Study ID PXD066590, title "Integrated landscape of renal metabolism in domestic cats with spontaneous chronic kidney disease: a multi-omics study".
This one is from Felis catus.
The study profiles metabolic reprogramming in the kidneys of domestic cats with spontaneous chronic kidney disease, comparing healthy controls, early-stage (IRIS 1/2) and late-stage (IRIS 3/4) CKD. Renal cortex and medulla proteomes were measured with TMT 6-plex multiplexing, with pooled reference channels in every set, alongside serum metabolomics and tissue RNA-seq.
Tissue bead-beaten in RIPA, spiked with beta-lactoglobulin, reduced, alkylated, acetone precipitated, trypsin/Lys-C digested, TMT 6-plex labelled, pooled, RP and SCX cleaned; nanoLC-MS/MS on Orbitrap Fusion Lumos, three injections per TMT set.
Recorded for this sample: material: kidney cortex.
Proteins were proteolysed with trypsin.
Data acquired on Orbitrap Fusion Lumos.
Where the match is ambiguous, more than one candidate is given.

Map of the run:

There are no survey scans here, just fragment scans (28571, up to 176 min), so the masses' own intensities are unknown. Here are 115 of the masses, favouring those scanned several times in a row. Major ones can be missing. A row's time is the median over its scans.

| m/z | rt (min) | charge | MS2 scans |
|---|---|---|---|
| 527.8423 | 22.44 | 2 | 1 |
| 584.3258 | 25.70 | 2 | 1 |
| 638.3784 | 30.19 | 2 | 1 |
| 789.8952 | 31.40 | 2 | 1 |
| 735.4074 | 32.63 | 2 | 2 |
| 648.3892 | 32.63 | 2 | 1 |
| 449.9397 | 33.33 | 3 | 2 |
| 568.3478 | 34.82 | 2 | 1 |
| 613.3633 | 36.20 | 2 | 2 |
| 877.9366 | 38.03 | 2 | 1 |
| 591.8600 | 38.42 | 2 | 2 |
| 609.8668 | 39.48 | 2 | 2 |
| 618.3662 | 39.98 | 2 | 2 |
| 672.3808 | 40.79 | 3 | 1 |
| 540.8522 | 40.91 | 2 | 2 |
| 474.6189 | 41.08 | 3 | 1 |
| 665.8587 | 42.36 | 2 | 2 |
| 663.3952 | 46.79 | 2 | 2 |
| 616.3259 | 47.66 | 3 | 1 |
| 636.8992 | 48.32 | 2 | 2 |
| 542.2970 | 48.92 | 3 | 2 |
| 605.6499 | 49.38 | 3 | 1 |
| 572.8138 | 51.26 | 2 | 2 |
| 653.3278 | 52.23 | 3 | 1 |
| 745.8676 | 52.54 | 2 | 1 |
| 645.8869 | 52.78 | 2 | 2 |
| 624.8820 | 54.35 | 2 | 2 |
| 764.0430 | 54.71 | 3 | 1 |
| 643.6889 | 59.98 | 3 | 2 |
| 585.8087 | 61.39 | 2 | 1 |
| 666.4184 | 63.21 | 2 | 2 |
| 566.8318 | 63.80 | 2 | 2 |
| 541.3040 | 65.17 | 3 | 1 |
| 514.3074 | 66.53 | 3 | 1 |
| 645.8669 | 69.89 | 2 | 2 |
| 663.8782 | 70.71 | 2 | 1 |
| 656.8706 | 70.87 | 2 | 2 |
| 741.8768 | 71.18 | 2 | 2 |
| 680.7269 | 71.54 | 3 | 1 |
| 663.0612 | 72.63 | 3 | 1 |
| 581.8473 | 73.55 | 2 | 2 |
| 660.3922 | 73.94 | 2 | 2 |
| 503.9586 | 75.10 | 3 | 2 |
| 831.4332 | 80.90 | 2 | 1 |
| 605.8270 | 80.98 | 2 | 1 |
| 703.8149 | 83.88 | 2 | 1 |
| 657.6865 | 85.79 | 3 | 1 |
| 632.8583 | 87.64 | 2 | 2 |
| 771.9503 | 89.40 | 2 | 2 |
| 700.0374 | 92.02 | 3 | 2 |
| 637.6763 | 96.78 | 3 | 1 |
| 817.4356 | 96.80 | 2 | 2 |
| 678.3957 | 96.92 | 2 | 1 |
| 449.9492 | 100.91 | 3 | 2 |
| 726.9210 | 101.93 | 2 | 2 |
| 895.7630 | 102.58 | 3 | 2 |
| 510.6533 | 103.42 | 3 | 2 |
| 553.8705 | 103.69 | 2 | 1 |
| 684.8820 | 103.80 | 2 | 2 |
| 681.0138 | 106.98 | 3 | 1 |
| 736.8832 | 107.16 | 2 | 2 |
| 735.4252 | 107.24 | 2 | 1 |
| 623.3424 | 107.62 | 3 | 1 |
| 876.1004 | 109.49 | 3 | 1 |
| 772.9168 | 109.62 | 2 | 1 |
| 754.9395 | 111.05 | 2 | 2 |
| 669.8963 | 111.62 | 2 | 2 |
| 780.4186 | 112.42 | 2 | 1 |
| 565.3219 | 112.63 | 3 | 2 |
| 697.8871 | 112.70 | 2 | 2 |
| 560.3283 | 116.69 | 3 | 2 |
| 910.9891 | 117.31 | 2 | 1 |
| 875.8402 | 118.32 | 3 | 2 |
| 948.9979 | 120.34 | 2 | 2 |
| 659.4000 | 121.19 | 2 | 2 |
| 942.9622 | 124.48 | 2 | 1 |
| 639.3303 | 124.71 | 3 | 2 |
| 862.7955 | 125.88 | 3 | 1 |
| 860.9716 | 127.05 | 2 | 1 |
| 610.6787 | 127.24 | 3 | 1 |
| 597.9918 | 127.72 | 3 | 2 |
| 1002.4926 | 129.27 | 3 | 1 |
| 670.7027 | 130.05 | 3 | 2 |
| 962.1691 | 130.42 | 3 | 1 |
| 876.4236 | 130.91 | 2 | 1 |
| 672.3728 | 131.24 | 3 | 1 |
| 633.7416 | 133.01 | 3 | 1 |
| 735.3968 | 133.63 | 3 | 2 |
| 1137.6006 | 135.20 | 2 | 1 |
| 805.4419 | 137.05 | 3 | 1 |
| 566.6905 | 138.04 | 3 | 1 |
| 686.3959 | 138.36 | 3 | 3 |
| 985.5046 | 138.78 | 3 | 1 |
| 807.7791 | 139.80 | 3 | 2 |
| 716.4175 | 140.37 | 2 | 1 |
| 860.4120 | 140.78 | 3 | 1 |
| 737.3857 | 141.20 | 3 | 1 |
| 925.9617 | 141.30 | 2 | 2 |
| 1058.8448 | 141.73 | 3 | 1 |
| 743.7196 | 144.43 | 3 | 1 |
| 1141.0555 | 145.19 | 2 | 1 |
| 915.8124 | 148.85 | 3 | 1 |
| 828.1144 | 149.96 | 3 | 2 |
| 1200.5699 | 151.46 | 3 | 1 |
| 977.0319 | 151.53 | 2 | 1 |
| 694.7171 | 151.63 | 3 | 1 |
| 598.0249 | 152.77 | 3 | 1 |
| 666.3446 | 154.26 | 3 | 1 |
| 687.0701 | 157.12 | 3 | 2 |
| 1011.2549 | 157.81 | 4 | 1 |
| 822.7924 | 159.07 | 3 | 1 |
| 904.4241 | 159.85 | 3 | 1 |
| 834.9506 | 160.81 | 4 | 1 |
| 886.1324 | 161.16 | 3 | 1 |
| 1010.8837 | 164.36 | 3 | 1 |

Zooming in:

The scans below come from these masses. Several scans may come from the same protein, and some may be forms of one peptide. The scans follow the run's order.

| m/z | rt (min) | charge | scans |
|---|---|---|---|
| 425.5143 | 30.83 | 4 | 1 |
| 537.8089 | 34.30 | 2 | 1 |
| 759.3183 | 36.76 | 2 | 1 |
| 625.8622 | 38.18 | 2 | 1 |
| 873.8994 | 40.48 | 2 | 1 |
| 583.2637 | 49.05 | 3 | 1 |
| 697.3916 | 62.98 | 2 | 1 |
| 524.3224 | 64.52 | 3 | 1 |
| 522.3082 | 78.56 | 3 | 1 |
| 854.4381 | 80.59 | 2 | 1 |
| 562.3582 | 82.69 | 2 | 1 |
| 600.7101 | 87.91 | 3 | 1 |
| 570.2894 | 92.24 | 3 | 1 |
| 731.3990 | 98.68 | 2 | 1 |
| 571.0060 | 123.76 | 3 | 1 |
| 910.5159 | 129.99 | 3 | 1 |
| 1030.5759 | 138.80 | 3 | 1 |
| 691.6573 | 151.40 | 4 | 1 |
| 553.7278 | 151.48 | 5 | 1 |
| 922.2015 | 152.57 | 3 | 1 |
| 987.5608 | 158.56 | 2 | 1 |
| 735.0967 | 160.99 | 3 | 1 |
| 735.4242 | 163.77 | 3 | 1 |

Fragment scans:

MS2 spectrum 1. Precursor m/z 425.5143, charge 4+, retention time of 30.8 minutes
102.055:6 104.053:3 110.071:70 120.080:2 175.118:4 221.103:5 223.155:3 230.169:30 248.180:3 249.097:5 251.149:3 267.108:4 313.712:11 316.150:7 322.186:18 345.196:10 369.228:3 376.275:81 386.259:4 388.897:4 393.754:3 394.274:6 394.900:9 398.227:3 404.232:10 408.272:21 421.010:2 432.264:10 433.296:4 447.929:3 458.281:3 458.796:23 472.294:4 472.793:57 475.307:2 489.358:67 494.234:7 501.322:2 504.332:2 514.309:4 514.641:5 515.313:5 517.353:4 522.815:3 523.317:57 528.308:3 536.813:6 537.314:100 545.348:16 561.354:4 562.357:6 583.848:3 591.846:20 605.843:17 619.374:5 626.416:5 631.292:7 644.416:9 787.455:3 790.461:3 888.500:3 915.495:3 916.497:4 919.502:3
Matched peaks:
mz,ion
376.275,y1 +K(tmt)
489.358,y2 +L
626.416,y3 +H
313.712,y3^2
345.196,b1 +(tmt)-D
458.281,b2 +L
408.272,b3^2 +K(tmt)
472.793,b4^2 +E
537.314,b5^2 +E
605.843,b6^2 +H
404.232,b6^3
369.228,y4-H2O^2
528.308,b5-H2O^2
421.010,prec-H2O^4
223.155,int(HL-CO)
249.097,int(EH-H2O)
251.149,int(HL)
267.108,int(EH)
102.055,imm(E)
110.071,imm(H)
230.169,whole tag
Best match: (tmt)-DLK(tmt)EEHLK(tmt)
Reliability: 0.99
Not ruled out: none found
From: 3-ketoacyl-[acyl-carrier-protein] reductase beta subunit (CBR4, A0ABI7WR61)
Looks chimeric with: (tmt)-TTLVHGDFR, 3+, precursor 425.57. Ions: y1 175.118, y2 322.186, b2 432.264, y4 494.234, b3 545.348, y5 631.292, b4 644.416

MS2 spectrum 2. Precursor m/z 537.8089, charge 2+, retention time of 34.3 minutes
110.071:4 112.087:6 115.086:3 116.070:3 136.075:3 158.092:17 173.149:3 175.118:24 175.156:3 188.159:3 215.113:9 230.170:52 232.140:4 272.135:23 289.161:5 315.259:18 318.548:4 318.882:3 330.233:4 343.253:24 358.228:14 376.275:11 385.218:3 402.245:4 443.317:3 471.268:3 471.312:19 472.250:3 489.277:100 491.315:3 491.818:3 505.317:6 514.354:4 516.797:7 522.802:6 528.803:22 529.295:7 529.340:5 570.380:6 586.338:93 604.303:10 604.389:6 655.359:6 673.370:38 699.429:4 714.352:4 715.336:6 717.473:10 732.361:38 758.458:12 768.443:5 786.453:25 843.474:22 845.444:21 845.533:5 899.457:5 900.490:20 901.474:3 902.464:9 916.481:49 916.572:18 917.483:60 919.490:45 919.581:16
Matched peaks:
mz,ion
175.118,y1 +R
232.140,y2 +G
289.161,y3 +G
402.245,y4 +L
489.277,y5 +S
604.303,y6 +D
732.361,y7 +Q
343.253,b1 +(tmt)-I
471.312,b2 +Q
586.338,b3 +D
673.370,b4 +S
786.453,b5 +L
843.474,b6 +G
900.490,b7 +G
158.092,y1-NH3
215.113,y2-NH3
272.135,y3-NH3
385.218,y4-NH3
471.268,y5-H2O
472.250,y5-NH3
714.352,y7-H2O
715.336,y7-NH3
655.359,b4-H2O
768.443,b5-H2O
315.259,a1
443.317,a2
758.458,a5
528.803,prec-H2O^2
529.295,prec-NH3^2
112.087,imm(R-NH3)
230.170,whole tag
Best match: (tmt)-IQDSLGGR
Reliability: 0.98
Not ruled out: none found
From: Long-chain-fatty-acid--CoA ligase (ACSL5, A0ABI7W132)

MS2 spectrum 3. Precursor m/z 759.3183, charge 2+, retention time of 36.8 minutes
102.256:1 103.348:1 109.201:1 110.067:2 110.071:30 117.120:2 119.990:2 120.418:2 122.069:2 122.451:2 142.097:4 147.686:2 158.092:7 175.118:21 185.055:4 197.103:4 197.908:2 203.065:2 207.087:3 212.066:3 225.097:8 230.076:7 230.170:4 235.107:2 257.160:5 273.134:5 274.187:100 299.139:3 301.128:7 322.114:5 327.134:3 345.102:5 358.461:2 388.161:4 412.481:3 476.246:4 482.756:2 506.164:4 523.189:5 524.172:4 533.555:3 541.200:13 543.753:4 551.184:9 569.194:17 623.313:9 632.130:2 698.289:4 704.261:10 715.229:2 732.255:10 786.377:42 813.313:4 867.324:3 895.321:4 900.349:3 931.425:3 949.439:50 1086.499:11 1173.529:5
Matched peaks:
mz,ion
175.118,y1 +R
274.187,y2 +V
476.246,y4 +SD
623.313,y5 +F
786.377,y6 +Y
949.439,y7 +Y
1086.499,y8 +H
543.753,y8^2
1173.529,y9 +S
230.076,b2 +DN
345.102,b3 +D
569.194,b5 +SH
732.255,b6 +Y
895.321,b7 +Y
158.092,y1-NH3
257.160,y2-NH3
931.425,y7-H2O
212.066,b2-H2O
551.184,b5-H2O
715.229,b6-NH3
541.200,a5
704.261,a6
867.324,a7
185.055,int(DS-H2O)
197.103,int(SH-CO)
203.065,int(DS)
207.087,int(SH-H2O)
225.097,int(SH)
235.107,int(FS)
273.134,int(HY-CO)
299.139,int(YY-CO)
301.128,int(HY)
327.134,int(YY)
388.161,int(SHY)
110.071,imm(H)
Best match: DNDSHYYFSDVR
Reliability: 0.99
Not ruled out: none found
From: Long-chain-fatty-acid--CoA ligase (ACSL5, A0ABI7W132)

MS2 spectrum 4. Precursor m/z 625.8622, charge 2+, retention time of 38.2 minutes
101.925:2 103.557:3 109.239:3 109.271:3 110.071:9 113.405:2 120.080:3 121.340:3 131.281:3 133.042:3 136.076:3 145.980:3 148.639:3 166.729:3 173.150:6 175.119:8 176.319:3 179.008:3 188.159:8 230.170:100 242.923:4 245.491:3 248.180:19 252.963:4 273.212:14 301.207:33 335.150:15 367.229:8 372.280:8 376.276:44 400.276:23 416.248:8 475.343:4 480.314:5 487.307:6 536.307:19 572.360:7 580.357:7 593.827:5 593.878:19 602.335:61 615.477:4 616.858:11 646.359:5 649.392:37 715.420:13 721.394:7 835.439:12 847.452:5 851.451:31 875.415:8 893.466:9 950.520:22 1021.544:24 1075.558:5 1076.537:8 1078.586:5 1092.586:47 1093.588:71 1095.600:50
Matched peaks:
mz,ion
376.276,y1 +K(tmt)
536.307,y2 +C(cam)
649.392,y3 +I
851.451,y5 +SD
950.520,y6 +V
301.207,b1 +(tmt)-A
400.276,b2 +V
487.307,b3 +S
602.335,b4 +D
715.420,b5 +I
273.212,a1
372.280,a2
616.858,prec-H2O^2
133.042,imm(C(cam))
230.170,whole tag
Best match: (tmt)-AVSDIC(cam)K(tmt)
Reliability: 0.99
Not ruled out: none found
From: PH domain-containing protein (FERMT2, A0ABI7WSM4)

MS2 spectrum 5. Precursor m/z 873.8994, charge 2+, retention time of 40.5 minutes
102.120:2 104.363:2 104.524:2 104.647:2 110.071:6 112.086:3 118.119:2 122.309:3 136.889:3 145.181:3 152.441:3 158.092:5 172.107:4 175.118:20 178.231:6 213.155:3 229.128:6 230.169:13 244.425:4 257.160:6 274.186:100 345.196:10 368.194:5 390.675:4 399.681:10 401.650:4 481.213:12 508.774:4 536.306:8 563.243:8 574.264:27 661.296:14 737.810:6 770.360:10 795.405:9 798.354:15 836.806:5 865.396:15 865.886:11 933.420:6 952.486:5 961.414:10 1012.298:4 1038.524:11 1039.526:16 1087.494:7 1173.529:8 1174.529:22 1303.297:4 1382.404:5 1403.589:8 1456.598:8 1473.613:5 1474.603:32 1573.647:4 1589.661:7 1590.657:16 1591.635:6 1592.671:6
Against scan 3, this peptide measures about 229.16 Da heavier. Recurring here: that scan's y1, y2 and y9. Moved by the same mass: that scan's b3 to 574.264, b5 to 798.354, b6 to 961.414.
Matched peaks:
mz,ion
175.118,y1 +R
274.186,y2 +V
1173.529,y9
345.196,b1 +(tmt)-D
574.264,b3 +ND
661.296,b4 +S
798.354,b5 +H
961.414,b6 +Y
481.213,b6^2
1473.613,b10
158.092,y1-NH3
257.160,y2-NH3
770.360,a5
933.420,a6
110.071,imm(H)
112.086,imm(R-NH3)
230.169,whole tag
Best match: (tmt)-DNDSHYYFSDVR
Reliability: 0.99
Not ruled out: none found
From: Long-chain-fatty-acid--CoA ligase (ACSL5, A0ABI7W132)

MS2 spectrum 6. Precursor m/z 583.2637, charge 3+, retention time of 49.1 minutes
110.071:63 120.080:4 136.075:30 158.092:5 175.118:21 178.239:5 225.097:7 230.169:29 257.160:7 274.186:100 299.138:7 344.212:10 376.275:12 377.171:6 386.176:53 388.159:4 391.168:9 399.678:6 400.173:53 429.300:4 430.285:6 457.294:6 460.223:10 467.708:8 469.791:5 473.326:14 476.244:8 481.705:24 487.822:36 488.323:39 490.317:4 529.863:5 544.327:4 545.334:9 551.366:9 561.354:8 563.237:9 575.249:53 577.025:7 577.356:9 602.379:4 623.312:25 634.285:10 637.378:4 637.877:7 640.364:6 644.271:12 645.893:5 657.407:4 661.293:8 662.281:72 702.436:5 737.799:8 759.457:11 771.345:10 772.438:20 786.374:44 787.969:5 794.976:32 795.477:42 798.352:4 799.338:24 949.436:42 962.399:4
Compared with scan 5, this peptide measures about 0.99 Da heavier. Recurring here: that scan's y1 and y2. Moved by the same mass, divided by the ion's charge: that scan's b3 to 575.249, b4 to 662.281, b5 to 799.338, b6 to 962.399, b6^2 to 481.705.
Matched peaks:
mz,ion
175.118,y1 +R
274.186,y2 +V
476.244,y4 +SD
623.312,y5 +F
786.374,y6 +Y
949.436,y7 +Y
460.223,b2 +(tmt)-DN(deam)
575.249,b3 +D
662.281,b4 +S
799.338,b5 +H
400.173,b5^2
962.399,b6 +Y
481.705,b6^2
563.237,b7^2 +Y
737.799,b10^2 +FSD
158.092,y1-NH3
257.160,y2-NH3
644.271,b4-H2O
391.168,b5-H2O^2
634.285,a4
771.345,a5
225.097,int(SH)
388.159,int(SHY)
110.071,imm(H)
120.080,imm(F)
136.075,imm(Y)
230.169,whole tag
Best match: (tmt)-DN(deam)DSHYYFSDVR
Reliability: 0.95
Not ruled out: none found
From: Long-chain-fatty-acid--CoA ligase (ACSL5, A0ABI7W132)

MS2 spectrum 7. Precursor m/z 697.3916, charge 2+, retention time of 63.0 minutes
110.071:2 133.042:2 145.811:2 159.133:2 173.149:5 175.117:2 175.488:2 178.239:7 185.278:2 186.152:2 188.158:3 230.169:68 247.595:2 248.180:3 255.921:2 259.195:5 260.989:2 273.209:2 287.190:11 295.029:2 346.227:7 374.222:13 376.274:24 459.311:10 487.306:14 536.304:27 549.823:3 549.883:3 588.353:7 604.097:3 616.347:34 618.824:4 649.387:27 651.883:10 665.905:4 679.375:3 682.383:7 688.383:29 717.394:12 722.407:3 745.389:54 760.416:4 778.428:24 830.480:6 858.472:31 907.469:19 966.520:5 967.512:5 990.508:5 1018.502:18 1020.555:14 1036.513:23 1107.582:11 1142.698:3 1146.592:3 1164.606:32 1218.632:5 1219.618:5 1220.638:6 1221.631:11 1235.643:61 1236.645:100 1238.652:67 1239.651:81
Matched peaks:
mz,ion
376.274,y1 +K(tmt)
536.304,y2 +C(cam)
649.387,y3 +L
778.428,y4 +E
907.469,y5 +E
1020.555,y6 +L
1107.582,y7 +S
287.190,b1 +(tmt)-G
374.222,b2 +S
487.306,b3 +L
616.347,b4 +E
745.389,b5 +E
858.472,b6 +L
1018.502,b7 +C(cam)
760.416,y4-H2O
259.195,a1
346.227,a2
459.311,a3
588.353,a4
717.394,a5
830.480,a6
990.508,a7
688.383,prec-H2O^2
133.042,imm(C(cam))
230.169,whole tag
Best match: (tmt)-GSLEELC(cam)K(tmt)
Reliability: 0.99
Not ruled out: none found
From: Long-chain-fatty-acid--CoA ligase (ACSL5, A0ABI7W132)

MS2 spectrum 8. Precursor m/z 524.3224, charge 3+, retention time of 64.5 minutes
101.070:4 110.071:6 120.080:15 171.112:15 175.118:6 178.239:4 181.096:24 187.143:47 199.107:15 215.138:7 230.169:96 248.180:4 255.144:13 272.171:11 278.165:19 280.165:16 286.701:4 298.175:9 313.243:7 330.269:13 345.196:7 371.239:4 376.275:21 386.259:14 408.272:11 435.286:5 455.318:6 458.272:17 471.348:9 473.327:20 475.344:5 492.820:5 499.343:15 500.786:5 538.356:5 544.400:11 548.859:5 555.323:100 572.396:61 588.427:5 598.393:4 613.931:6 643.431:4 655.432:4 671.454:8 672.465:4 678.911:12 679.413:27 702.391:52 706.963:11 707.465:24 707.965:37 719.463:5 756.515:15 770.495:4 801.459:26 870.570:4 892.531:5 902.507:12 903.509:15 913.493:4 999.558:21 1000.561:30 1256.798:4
Matched peaks:
mz,ion
175.118,y1 +R
272.171,y2 +P
371.239,y3 +V
458.272,y4 +S
555.323,y5 +P
278.165,y5^2
702.391,y6 +F
801.459,y7 +V
902.507,y8 +T
999.558,y9 +P
678.911,y10^2 +K(tmt)
215.138,b2 +TL
572.396,b3 +K(tmt)
286.701,b3^2
770.495,b5 +PT
435.286,b6^2 +V
255.144,y2-NH3
187.143,a2
544.400,a3
171.112,int(PT-CO)
181.096,int(PT-H2O)
199.107,int(PT)
280.165,int(PTV-H2O)
298.175,int(PTV)
455.318,int(K(tmt)P)
471.348,int(LK(tmt))
655.432,int(K(tmt)PTV)
120.080,imm(F)
230.169,whole tag
Best match: TLK(tmt)PTVFPSVPR
Reliability: 0.99
Not ruled out: none found
From: Long-chain-fatty-acid--CoA ligase (ACSL5, A0ABI7W132)

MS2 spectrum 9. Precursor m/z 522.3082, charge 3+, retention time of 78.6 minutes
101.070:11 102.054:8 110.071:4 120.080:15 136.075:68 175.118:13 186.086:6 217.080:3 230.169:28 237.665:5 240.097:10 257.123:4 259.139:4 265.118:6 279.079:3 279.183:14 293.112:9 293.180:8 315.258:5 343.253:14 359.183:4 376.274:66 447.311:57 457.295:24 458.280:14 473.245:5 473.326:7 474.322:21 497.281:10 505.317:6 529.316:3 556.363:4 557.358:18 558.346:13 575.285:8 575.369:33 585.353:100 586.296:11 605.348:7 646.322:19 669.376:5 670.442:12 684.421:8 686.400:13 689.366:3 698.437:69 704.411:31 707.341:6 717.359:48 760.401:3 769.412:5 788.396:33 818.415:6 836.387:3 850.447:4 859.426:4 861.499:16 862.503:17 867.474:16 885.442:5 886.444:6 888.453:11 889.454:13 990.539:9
Matched peaks:
mz,ion
376.274,y1 +K(tmt)
447.311,y2 +A
575.369,y3 +Q
704.411,y4 +E
867.474,y5 +Y
343.253,b1 +(tmt)-I
457.295,b2 +N
585.353,b3 +Q
698.437,b4 +L
861.499,b5 +Y
990.539,b6 +E
558.346,y3-NH3
686.400,y4-H2O
850.447,y5-NH3
315.258,a1
557.358,a3
670.442,a4
265.118,int(YE-CO)
293.112,int(YE)
101.070,imm(Q)
102.054,imm(E)
136.075,imm(Y)
230.169,whole tag
862.503,b5+i
Best match: (tmt)-INQLYEQAK(tmt)
Reliability: 0.99
Not ruled out: none found
From: PH domain-containing protein (FERMT2, A0ABI7WSM4)

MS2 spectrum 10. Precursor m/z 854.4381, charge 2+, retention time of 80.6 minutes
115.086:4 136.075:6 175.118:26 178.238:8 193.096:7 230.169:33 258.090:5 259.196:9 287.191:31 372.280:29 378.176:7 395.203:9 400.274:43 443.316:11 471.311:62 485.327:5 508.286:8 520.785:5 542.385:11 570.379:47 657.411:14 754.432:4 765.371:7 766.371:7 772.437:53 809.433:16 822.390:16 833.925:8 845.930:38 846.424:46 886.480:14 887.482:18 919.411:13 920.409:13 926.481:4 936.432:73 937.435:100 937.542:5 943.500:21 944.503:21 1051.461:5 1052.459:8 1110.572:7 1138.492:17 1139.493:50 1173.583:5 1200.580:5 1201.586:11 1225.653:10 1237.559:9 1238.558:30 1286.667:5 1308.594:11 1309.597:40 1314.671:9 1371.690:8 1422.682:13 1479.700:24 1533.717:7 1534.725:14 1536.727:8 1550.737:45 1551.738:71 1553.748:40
Matched peaks:
mz,ion
175.118,y1 +R
395.203,y3 +GY
508.286,y4 +L
765.371,y6 +PC(cam)
822.390,y7 +G
936.432,y8 +N
1051.461,y9 +D
1138.492,y10 +S
1237.559,y11 +V
1308.594,y12 +A
287.191,b1 +(tmt)-G
400.274,b2 +L
471.311,b3 +A
570.379,b4 +V
657.411,b5 +S
772.437,b6 +D
886.480,b7 +N
943.500,b8 +G
1200.580,b10 +PC(cam)
378.176,y3-NH3
919.411,y8-NH3
754.432,b6-H2O
926.481,b8-NH3
259.196,a1
372.280,a2
443.316,a3
542.385,a4
258.090,int(PC(cam))
136.075,imm(Y)
230.169,whole tag
920.409,y8-NH3+i
944.503,b8+i
Best match: (tmt)-GLAVSDNGPC(cam)LGYR
Reliability: 0.99
Not ruled out: none found
From: Long-chain-fatty-acid--CoA ligase (ACSL5, A0ABI7W132)

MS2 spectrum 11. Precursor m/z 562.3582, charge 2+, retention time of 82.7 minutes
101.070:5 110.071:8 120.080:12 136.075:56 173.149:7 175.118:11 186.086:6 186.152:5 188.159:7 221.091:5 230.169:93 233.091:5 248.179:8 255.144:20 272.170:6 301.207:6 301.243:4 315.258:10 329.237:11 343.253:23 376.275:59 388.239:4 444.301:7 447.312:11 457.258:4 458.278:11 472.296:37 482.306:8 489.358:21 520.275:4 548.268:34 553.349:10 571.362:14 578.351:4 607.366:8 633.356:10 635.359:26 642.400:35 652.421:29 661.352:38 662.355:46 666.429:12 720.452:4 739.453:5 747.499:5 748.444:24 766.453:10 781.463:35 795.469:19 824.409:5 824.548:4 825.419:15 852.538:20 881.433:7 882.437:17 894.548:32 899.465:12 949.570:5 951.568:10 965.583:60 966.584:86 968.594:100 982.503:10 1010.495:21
Matched peaks:
mz,ion
175.118,y1 +R
272.170,y2 +P
482.306,y4 +PL
666.429,y6 +LA
795.469,y7 +E
329.237,b1 +(tmt)-V
458.278,b2 +E
571.362,b3 +L
642.400,b4 +A
739.453,b5 +P
852.538,b6 +L
255.144,y2-NH3
301.243,a1
230.169,whole tag
Best match: (tmt)-VELAPLPR
Reliability: 0.90
Not ruled out: none found
From: Intercellular adhesion molecule 1 (ICAM1, A0ABI7Z913)

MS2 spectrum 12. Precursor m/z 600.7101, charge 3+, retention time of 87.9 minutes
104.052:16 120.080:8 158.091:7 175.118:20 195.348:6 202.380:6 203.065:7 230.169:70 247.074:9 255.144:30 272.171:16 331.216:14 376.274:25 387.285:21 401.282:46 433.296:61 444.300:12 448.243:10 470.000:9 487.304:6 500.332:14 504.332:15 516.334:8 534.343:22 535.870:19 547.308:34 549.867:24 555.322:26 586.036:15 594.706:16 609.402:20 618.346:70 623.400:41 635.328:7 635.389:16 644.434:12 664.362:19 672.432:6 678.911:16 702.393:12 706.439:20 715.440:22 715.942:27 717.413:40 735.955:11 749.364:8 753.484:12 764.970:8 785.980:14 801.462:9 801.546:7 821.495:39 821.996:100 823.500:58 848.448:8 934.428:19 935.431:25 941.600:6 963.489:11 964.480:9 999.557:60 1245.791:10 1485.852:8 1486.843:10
Relative to scan 8, the neutral mass is about 229.16 Da heavier. Shared peaks include that scan's y1, y2, y5, y6, y7, y9 and y10^2. Shifted by that mass, divided by the ion's charge: scan 8's b2 to 444.300, b3^2 to 401.282, b6^2 to 549.867.
Matched peaks:
mz,ion
175.118,y1 +R
272.171,y2 +P
555.322,y5 +PSV
702.393,y6 +F
801.462,y7 +V
999.557,y9 +PT
678.911,y10^2 +K(tmt)
331.216,b1 +(tmt)-T
444.300,b2 +L
401.282,b3^2 +K(tmt)
500.332,b5^2 +PT
549.867,b6^2 +V
1245.791,b7 +F
623.400,b7^2
715.440,b9^2 +PS
764.970,b10^2 +V
158.091,y1-NH3
255.144,y2-NH3
706.439,b9-H2O^2
594.706,prec-H2O^3
120.080,imm(F)
230.169,whole tag
715.942,b9^2+i
Best match: (tmt)-TLK(tmt)PTVFPSVPR
Reliability: 0.99
Not ruled out: none found
From: Long-chain-fatty-acid--CoA ligase (ACSL5, A0ABI7W132)

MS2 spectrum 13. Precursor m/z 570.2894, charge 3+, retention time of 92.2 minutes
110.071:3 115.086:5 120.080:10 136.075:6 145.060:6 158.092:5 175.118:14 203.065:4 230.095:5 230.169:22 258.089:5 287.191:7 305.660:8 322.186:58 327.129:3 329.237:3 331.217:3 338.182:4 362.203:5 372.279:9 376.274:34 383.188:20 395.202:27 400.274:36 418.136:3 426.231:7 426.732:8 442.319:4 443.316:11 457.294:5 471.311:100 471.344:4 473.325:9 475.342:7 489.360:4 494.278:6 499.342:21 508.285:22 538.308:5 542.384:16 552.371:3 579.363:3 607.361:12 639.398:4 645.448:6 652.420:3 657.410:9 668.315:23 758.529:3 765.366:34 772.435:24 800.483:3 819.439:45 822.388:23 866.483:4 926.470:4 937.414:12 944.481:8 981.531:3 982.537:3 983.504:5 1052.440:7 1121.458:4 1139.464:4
Relative to scan 10, the neutral mass is about 0.98 Da heavier. The peaks in common include scan 10's b3, b5, b6, y1, y3, y4, y6 and y7. Moved by the same mass: scan 10's b8 to 944.481, y8 to 937.414, y9 to 1052.440, y10 to 1139.464.
Matched peaks:
mz,ion
175.118,y1 +R
338.182,y2 +Y
395.202,y3 +G
508.285,y4 +L
668.315,y5 +C(cam)
765.366,y6 +P
383.188,y6^2
822.388,y7 +G
937.414,y8 +N(deam)
1052.440,y9 +D
1139.464,y10 +S
287.191,b1 +(tmt)-G
400.274,b2 +L
471.311,b3 +A
657.410,b5 +VS
772.435,b6 +D
944.481,b8 +N(deam)G
158.092,y1-NH3
1121.458,y10-H2O
552.371,b4-H2O
639.398,b5-H2O
926.470,b8-H2O
372.279,a2
443.316,a3
203.065,int(SD)
230.095,int(PC(cam)-CO)
258.089,int(PC(cam))
136.075,imm(Y)
230.169,whole tag
Best match: (tmt)-GLAVSDN(deam)GPC(cam)LGYR
Reliability: 0.99
Not ruled out: none found
From: Long-chain-fatty-acid--CoA ligase (ACSL5, A0ABI7W132)

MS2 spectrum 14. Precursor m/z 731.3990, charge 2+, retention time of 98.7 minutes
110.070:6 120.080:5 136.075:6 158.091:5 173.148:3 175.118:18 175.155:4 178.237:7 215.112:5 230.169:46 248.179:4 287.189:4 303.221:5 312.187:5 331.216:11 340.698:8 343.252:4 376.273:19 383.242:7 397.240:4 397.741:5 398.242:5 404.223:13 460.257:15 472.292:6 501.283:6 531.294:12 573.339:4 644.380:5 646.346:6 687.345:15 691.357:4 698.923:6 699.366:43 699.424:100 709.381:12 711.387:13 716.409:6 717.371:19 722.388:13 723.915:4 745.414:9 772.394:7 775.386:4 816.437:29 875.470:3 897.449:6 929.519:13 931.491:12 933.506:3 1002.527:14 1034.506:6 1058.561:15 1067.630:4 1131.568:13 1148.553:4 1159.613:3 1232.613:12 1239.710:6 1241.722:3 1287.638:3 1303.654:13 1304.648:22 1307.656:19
Matched peaks:
mz,ion
175.118,y1 +R
404.223,y4 +TAG
646.346,y6 +LE
745.414,y7 +V
931.491,y8 +W
1002.527,y9 +A
1131.568,y10 +E
331.216,b1 +(tmt)-T
460.257,b2 +E
531.294,b3 +A
717.371,b4 +W
816.437,b5 +V
929.519,b6 +L
1058.561,b7 +E
1159.613,b8 +T
158.091,y1-NH3
215.112,y2-NH3
699.366,b4-H2O
303.221,a1
722.388,prec-H2O^2
230.169,whole tag
Best match: (tmt)-TEAWVLETAGR
Reliability: 0.99
Not ruled out: none found
From: Secernin-2 (SCRN2, A0ABI8AJR8)

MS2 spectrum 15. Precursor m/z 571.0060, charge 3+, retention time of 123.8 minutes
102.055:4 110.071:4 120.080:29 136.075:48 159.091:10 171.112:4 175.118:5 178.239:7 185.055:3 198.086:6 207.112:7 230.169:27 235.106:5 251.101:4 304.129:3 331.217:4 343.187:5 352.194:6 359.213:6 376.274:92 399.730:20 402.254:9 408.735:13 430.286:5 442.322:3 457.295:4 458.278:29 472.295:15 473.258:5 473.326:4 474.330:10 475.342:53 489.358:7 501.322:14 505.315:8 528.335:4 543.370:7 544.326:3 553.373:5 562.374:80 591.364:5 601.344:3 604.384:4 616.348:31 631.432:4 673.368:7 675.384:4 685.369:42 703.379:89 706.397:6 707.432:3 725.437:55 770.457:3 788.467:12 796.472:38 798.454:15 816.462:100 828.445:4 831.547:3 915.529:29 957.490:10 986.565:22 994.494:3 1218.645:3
Matched peaks:
mz,ion
376.274,y1 +K(tmt)
475.342,y2 +V
562.374,y3 +S
725.437,y4 +Y
796.472,y5 +A
331.217,b1 +(tmt)-T
402.254,b2 +A
501.322,b3 +V
616.348,b4 +D
703.379,b5 +S
816.462,b6 +L
915.529,b7 +V
986.565,b8 +A
707.432,y4-H2O
685.369,b5-H2O
798.454,b6-H2O
1218.645,b10-H2O
473.326,a3
675.384,a5
788.467,a6
171.112,int(AV)
207.112,int(AY-CO)
235.106,int(AY)
251.101,int(YS)
136.075,imm(Y)
230.169,whole tag
Best match: (tmt)-TAVDSLVAYSVK(tmt)
Reliability: 0.99
Not ruled out: none found
From: Cytoskeleton associated protein 4 (CKAP4, A0ABI7ZVG0)

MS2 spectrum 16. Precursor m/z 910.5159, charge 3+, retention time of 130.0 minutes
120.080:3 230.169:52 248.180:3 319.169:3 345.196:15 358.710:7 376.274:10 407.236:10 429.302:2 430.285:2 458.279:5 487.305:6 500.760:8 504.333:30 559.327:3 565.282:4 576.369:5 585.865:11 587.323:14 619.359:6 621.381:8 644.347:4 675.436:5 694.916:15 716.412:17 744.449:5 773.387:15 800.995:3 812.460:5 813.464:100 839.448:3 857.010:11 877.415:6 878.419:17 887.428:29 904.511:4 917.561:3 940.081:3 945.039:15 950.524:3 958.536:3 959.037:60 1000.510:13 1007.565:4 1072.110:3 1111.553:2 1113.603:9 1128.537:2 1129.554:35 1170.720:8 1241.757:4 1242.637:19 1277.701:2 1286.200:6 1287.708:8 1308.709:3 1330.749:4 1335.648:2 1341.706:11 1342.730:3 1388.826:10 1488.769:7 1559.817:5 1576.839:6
Matched peaks:
mz,ion
376.274,y1 +K(tmt)
504.333,y2 +Q
619.359,y3 +D
716.412,y4 +P
358.710,y4^2
813.464,y5 +P
407.236,y5^2
1170.720,y6 +K(tmt)
585.865,y6^2
1241.757,y7 +A
621.381,y7^2
1388.826,y8 +F
694.916,y8^2
744.449,y9^2 +V
800.995,y10^2 +I
1072.110,y15^2
345.196,b1 +(tmt)-D
458.279,b2 +L
587.323,b3 +E
644.347,b4 +G
773.387,b5 +E
887.428,b6 +N
1000.510,b7 +I
1129.554,b8 +E
1242.637,b9 +I
1341.706,b10 +V
1488.769,b11 +F
1559.817,b12 +A
959.037,b13^2 +K(tmt)
1007.565,b14^2 +P
1113.603,b16^2 +PD
487.305,y2-NH3
1111.553,b8-H2O
950.524,b13-NH3^2
430.285,a2
559.327,a3
904.511,prec-H2O^3
429.302,int(AK(tmt))
576.369,int(FAK(tmt))
675.436,int(VFAK(tmt))
120.080,imm(F)
230.169,whole tag
Best match: (tmt)-DLEGENIEIVFAK(tmt)PPDQK(tmt)
Reliability: 0.99
Not ruled out: none found
From: Synaptotagmin binding cytoplasmic RNA interacting protein (SYNCRIP, A0ABI7Y5X3)

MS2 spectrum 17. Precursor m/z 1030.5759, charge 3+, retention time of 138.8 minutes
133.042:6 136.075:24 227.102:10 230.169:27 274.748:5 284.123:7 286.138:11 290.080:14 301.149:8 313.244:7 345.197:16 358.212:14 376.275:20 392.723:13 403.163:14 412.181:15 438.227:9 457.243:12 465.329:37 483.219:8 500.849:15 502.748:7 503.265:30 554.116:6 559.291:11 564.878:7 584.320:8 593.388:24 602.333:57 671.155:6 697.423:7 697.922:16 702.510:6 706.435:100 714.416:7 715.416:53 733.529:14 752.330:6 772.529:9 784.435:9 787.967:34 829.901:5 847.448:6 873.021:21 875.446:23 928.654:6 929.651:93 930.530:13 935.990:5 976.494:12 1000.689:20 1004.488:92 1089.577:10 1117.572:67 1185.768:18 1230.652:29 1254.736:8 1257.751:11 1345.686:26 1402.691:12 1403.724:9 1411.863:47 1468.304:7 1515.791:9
Matched peaks: no ion series assigned
Best match: unidentified

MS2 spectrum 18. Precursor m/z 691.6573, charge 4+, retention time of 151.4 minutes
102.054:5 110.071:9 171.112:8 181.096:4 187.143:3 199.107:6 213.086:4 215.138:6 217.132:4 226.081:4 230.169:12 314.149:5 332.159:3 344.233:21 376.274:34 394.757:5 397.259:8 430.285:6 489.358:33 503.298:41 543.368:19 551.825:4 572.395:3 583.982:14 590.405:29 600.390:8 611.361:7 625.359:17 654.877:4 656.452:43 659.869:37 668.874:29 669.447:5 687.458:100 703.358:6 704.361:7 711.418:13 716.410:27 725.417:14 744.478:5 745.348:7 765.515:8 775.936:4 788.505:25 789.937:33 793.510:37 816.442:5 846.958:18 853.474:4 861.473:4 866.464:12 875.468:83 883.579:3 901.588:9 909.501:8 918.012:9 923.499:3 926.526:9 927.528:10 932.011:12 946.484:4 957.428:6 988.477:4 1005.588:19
Matched peaks:
mz,ion
376.274,y1 +K(tmt)
489.358,y2 +L
590.405,y3 +T
687.458,y4 +P
344.233,y4^2
788.505,y5 +T
394.757,y5^2
901.588,y6 +L
430.285,b2 +(tmt)-SI
543.368,b3 +L
656.452,b4 +L
793.510,b5 +H
397.259,b5^2
1005.588,b7 +PD
503.298,b7^2
551.825,b8^2 +P
625.359,b9^2 +F
668.874,b10^2 +S
725.417,b11^2 +I
789.937,b12^2 +E
846.958,b13^2 +N
875.468,b14^2 +G
932.011,b15^2 +L
572.395,y3-H2O
669.447,y4-H2O
883.579,y6-H2O
659.869,b10-H2O^2
716.410,b11-H2O^2
866.464,b14-H2O^2
923.499,b15-NH3^2
765.515,a5
171.112,int(GL)
181.096,int(TP-H2O)
187.143,int(LT-CO)
199.107,int(TP)
213.086,int(PD)
215.138,int(LT)
314.149,int(PFS-H2O)
332.159,int(PFS)
102.054,imm(E)
110.071,imm(H)
230.169,whole tag
Best match: (tmt)-SILLHPDPFSIENGLLTPTLK(tmt)
Reliability: 0.99
Not ruled out: none found
From: Long-chain-fatty-acid--CoA ligase (ACSL5, A0ABI7W132)

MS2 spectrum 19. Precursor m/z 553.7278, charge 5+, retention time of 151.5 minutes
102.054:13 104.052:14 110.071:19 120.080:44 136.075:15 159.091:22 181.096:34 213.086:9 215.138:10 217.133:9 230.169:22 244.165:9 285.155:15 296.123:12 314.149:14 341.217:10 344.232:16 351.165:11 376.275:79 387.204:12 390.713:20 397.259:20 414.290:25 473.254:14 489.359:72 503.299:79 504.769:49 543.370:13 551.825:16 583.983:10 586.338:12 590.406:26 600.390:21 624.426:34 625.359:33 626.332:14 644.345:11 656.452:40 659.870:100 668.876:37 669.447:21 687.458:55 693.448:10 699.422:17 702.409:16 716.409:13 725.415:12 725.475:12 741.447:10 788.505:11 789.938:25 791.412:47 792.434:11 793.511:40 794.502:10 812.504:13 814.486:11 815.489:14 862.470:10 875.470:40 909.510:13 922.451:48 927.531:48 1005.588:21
Matched peaks:
mz,ion
376.275,y1 +K(tmt)
489.359,y2 +L
590.406,y3 +T
687.458,y4 +P
344.232,y4^2
788.505,y5 +T
543.370,b3 +(tmt)-SIL
656.452,b4 +L
793.511,b5 +H
397.259,b5^2
1005.588,b7 +PD
503.299,b7^2
551.825,b8^2 +P
625.359,b9^2 +F
668.876,b10^2 +S
725.415,b11^2 +I
789.938,b12^2 +E
875.470,b14^2 +NG
669.447,y4-H2O
659.870,b10-H2O^2
716.409,b11-H2O^2
213.086,int(PD)
215.138,int(LT)
285.155,int(NGL)
102.054,imm(E)
110.071,imm(H)
120.080,imm(F)
230.169,whole tag
Best match: (tmt)-SILLHPDPFSIENGLLTPTLK(tmt) as its M+1 isotope
Reliability: 0.99
Not ruled out: none found
From: Long-chain-fatty-acid--CoA ligase (ACSL5, A0ABI7W132)

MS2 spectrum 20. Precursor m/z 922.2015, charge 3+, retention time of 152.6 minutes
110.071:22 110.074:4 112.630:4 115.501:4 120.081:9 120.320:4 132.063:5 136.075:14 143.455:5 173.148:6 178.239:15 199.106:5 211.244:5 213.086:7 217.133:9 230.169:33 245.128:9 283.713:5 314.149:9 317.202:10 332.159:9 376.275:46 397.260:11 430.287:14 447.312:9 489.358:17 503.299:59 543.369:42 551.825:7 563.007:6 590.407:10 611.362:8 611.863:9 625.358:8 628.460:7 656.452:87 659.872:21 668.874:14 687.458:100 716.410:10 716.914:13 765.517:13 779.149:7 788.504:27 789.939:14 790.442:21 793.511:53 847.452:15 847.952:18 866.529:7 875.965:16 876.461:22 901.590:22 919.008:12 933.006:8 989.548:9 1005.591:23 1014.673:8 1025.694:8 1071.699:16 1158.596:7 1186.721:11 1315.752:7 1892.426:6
Compared with scan 18, this peptide measures about 0.98 Da heavier. Recurring here: scan 18's b10^2, b12^2, y1, y2, y3, y4, y5 and y6. Moved by the same mass, divided by the ion's charge: scan 18's b13^2 to 847.452, b14^2 to 875.965.
Matched peaks:
mz,ion
376.275,y1 +K(tmt)
489.358,y2 +L
590.407,y3 +T
687.458,y4 +P
788.504,y5 +T
901.590,y6 +L
1014.673,y7 +L
1071.699,y8 +G
1186.721,y9 +N(deam)
1315.752,y10 +E
317.202,b1 +(tmt)-S
430.287,b2 +I
543.369,b3 +L
656.452,b4 +L
793.511,b5 +H
397.260,b5^2
1005.591,b7 +PD
503.299,b7^2
551.825,b8^2 +P
625.358,b9^2 +F
668.874,b10^2 +S
789.939,b12^2 +IE
847.452,b13^2 +N(deam)
875.965,b14^2 +G
659.872,b10-H2O^2
716.410,b11-H2O^2
628.460,a4
765.517,a5
199.106,int(TP)
213.086,int(PD)
217.133,int(PF-CO)
245.128,int(PF)
314.149,int(PFS-H2O)
332.159,int(PFS)
110.071,imm(H)
120.081,imm(F)
230.169,whole tag
716.914,b11-H2O^2+i
790.442,b12^2+i
847.952,b13^2+i
876.461,b14^2+i
Best match: (tmt)-SILLHPDPFSIEN(deam)GLLTPTLK(tmt)
Reliability: 0.99
Not ruled out: none found
From: Long-chain-fatty-acid--CoA ligase (ACSL5, A0ABI7W132)

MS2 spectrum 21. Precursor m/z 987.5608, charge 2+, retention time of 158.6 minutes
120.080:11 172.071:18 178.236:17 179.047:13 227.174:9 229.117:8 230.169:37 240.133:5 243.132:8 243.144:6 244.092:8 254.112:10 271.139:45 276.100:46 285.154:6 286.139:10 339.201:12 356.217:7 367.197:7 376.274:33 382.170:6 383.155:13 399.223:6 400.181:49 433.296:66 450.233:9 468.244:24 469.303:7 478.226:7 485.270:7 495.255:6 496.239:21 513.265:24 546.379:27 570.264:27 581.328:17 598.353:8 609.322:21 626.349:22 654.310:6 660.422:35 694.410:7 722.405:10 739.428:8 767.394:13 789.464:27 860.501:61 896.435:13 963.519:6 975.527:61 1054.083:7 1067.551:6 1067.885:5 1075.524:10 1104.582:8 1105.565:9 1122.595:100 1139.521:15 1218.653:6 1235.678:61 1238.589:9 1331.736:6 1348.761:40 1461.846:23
Matched peaks:
mz,ion
376.274,y1 +K(tmt)
433.296,y2 +G
546.379,y3 +L
660.422,y4 +N
789.464,y5 +E
860.501,y6 +A
975.527,y7 +D
1122.595,y8 +F
1235.678,y9 +L
1348.761,y10 +L
1461.846,y11 +L
172.071,b2 +NG
271.139,b3 +V
400.181,b4 +E
513.265,b5 +I
626.349,b6 +L
739.428,b7 +L
1104.582,y8-H2O
1105.565,y8-NH3
1218.653,y9-NH3
1331.736,y10-NH3
254.112,b3-NH3
382.170,b4-H2O
383.155,b4-NH3
495.255,b5-H2O
496.239,b5-NH3
609.322,b6-NH3
722.405,b7-NH3
243.144,a3
485.270,a5
598.353,a6
227.174,int(IL)
229.117,int(VE)
243.132,int(EI)
244.092,int(EN)
285.154,int(NLG)
286.139,int(GVE)
356.217,int(EIL)
399.223,int(GVEI)
469.303,int(EILL)
120.080,imm(F)
230.169,whole tag
Best match: NGVEILLLFDAENLGK(tmt)
Reliability: 0.99
Not ruled out: none found
From: Long-chain-fatty-acid--CoA ligase (ACSL5, A0ABI7W132)

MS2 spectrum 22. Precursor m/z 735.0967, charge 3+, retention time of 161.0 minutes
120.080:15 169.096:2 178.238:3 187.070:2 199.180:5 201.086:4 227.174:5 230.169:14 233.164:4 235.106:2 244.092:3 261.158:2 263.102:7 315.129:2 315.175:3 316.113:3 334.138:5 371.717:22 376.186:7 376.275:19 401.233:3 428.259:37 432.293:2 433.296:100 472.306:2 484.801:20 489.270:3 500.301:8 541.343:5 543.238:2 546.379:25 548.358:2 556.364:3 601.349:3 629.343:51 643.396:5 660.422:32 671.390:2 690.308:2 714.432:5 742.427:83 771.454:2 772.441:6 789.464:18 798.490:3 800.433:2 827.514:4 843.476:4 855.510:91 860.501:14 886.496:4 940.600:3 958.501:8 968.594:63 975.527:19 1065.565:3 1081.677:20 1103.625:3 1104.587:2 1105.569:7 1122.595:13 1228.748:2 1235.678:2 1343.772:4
Against scan 21, this peptide measures about 229.16 Da heavier. The peaks in common include scan 21's y2, y3, y4, y5, y6, y7, y8 and y9. Shifted by that mass: scan 21's b2 to 401.233, b3 to 500.301, b4 to 629.343, b5 to 742.427, b6 to 855.510.
Matched peaks:
mz,ion
376.275,y1 +K(tmt)
433.296,y2 +G
546.379,y3 +L
660.422,y4 +N
789.464,y5 +E
860.501,y6 +A
975.527,y7 +D
1122.595,y8 +F
1235.678,y9 +L
401.233,b2 +(tmt)-NG
500.301,b3 +V
629.343,b4 +E
742.427,b5 +I
855.510,b6 +L
968.594,b7 +L
1081.677,b8 +L
1228.748,b9 +F
1343.772,b10 +D
643.396,y4-NH3
771.454,y5-H2O
772.441,y5-NH3
843.476,y6-NH3
958.501,y7-NH3
1104.587,y8-H2O
1105.569,y8-NH3
472.306,a3
601.349,a4
714.432,a5
827.514,a6
940.600,a7
187.070,int(DA)
199.180,int(IL-CO)
201.086,int(AE)
227.174,int(IL)
233.164,int(LF-CO)
235.106,int(FD-CO)
244.092,int(EN)
261.158,int(LF)
263.102,int(FD)
315.129,int(AEN)
316.113,int(DAE)
334.138,int(FDA)
376.186,int(LFD)
489.270,int(LLFD)
120.080,imm(F)
230.169,whole tag
Best match: (tmt)-NGVEILLLFDAENLGK(tmt)
Reliability: 0.99
Not ruled out: none found
From: Long-chain-fatty-acid--CoA ligase (ACSL5, A0ABI7W132)

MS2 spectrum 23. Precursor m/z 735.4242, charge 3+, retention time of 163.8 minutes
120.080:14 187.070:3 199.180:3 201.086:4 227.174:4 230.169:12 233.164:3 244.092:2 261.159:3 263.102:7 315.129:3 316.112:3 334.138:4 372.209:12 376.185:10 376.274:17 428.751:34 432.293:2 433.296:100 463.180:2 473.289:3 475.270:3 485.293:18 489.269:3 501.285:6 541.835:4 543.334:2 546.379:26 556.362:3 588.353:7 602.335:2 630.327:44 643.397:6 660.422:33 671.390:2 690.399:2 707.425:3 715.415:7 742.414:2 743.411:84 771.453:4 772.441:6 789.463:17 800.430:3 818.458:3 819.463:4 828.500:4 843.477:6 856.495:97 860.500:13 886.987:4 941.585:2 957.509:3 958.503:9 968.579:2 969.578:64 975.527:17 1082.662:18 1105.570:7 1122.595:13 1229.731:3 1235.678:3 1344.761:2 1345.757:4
Relative to scan 22, this peptide measures about 0.98 Da heavier. Shared peaks include scan 22's y2, y3, y4, y5, y6, y7, y8 and y9. Shifted by that mass: that scan's b3 to 501.285, b4 to 630.327, b5 to 743.411, b6 to 856.495, b7 to 969.578.
Matched peaks:
mz,ion
376.274,y1 +K(tmt)
433.296,y2 +G
546.379,y3 +L
660.422,y4 +N
789.463,y5 +E
860.500,y6 +A
975.527,y7 +D
1122.595,y8 +F
1235.678,y9 +L
501.285,b3 +(tmt)-N(deam)GV
630.327,b4 +E
743.411,b5 +I
856.495,b6 +L
969.578,b7 +L
1082.662,b8 +L
1229.731,b9 +F
1344.761,b10 +D
643.397,y4-NH3
771.453,y5-H2O
772.441,y5-NH3
843.477,y6-NH3
957.509,y7-H2O
958.503,y7-NH3
1105.570,y8-NH3
473.289,a3
602.335,a4
715.415,a5
828.500,a6
941.585,a7
187.070,int(DA)
199.180,int(IL-CO)
201.086,int(AE)
227.174,int(IL)
233.164,int(LF-CO)
244.092,int(EN)
261.159,int(LF)
263.102,int(FD)
315.129,int(AEN)
316.112,int(DAE)
334.138,int(FDA)
376.185,int(LFD)
463.180,int(FDAE)
489.269,int(LLFD)
120.080,imm(F)
230.169,whole tag
Best match: (tmt)-N(deam)GVEILLLFDAENLGK(tmt)
Reliability: 0.95
Not ruled out: none found
From: Long-chain-fatty-acid--CoA ligase (ACSL5, A0ABI7W132)

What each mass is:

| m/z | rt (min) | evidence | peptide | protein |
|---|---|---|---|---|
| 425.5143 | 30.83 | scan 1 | (tmt)-DLK(tmt)EEHLK(tmt) | CBR4 |
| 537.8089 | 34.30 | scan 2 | (tmt)-IQDSLGGR | ACSL5 |
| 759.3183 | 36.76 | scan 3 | DNDSHYYFSDVR | ACSL5 |
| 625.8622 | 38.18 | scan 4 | (tmt)-AVSDIC(cam)K(tmt) | FERMT2 |
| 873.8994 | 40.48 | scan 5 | (tmt)-DNDSHYYFSDVR | ACSL5 |
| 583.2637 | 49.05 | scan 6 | (tmt)-DN(deam)DSHYYFSDVR | ACSL5 |
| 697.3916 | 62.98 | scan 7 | (tmt)-GSLEELC(cam)K(tmt) | ACSL5 |
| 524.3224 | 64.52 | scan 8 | TLK(tmt)PTVFPSVPR | ACSL5 |
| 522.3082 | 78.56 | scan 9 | (tmt)-INQLYEQAK(tmt) | FERMT2 |
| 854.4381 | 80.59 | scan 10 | (tmt)-GLAVSDNGPC(cam)LGYR | ACSL5 |
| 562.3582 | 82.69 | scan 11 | (tmt)-VELAPLPR | ICAM1 |
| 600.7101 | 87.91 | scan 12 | (tmt)-TLK(tmt)PTVFPSVPR | ACSL5 |
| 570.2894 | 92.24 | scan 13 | (tmt)-GLAVSDN(deam)GPC(cam)LGYR | ACSL5 |
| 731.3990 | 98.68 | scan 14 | (tmt)-TEAWVLETAGR | SCRN2 |
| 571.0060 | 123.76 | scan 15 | (tmt)-TAVDSLVAYSVK(tmt) | CKAP4 |
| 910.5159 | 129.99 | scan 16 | (tmt)-DLEGENIEIVFAK(tmt)PPDQK(tmt) | SYNCRIP |
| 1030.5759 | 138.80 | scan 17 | unknown | - |
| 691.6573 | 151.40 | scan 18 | (tmt)-SILLHPDPFSIENGLLTPTLK(tmt) | ACSL5 |
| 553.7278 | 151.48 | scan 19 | (tmt)-SILLHPDPFSIENGLLTPTLK(tmt) as its M+1 isotope | ACSL5 |
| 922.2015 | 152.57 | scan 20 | (tmt)-SILLHPDPFSIEN(deam)GLLTPTLK(tmt) | ACSL5 |
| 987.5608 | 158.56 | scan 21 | NGVEILLLFDAENLGK(tmt) | ACSL5 |
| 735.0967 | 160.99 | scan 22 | (tmt)-NGVEILLLFDAENLGK(tmt) | ACSL5 |
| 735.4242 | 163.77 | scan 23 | (tmt)-N(deam)GVEILLLFDAENLGK(tmt) | ACSL5 |

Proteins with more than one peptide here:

- Scans 2, 3, 5, 6, 7, 8, 10, 12, 13, 18, 19, 20, 21, 22 and 23: 7 peptides of Long-chain-fatty-acid--CoA ligase (ACSL5, A0ABI7W132). These scans cover residues 117-128, 137-150, 279-294, 395-406, 458-465, 657-664 and 693-713 of its 736 residues.
- Scans 4 and 9: 2 peptides of PH domain-containing protein (FERMT2, A0ABI7WSM4). These scans cover residues 122-128 and 291-299 of its 633 residues.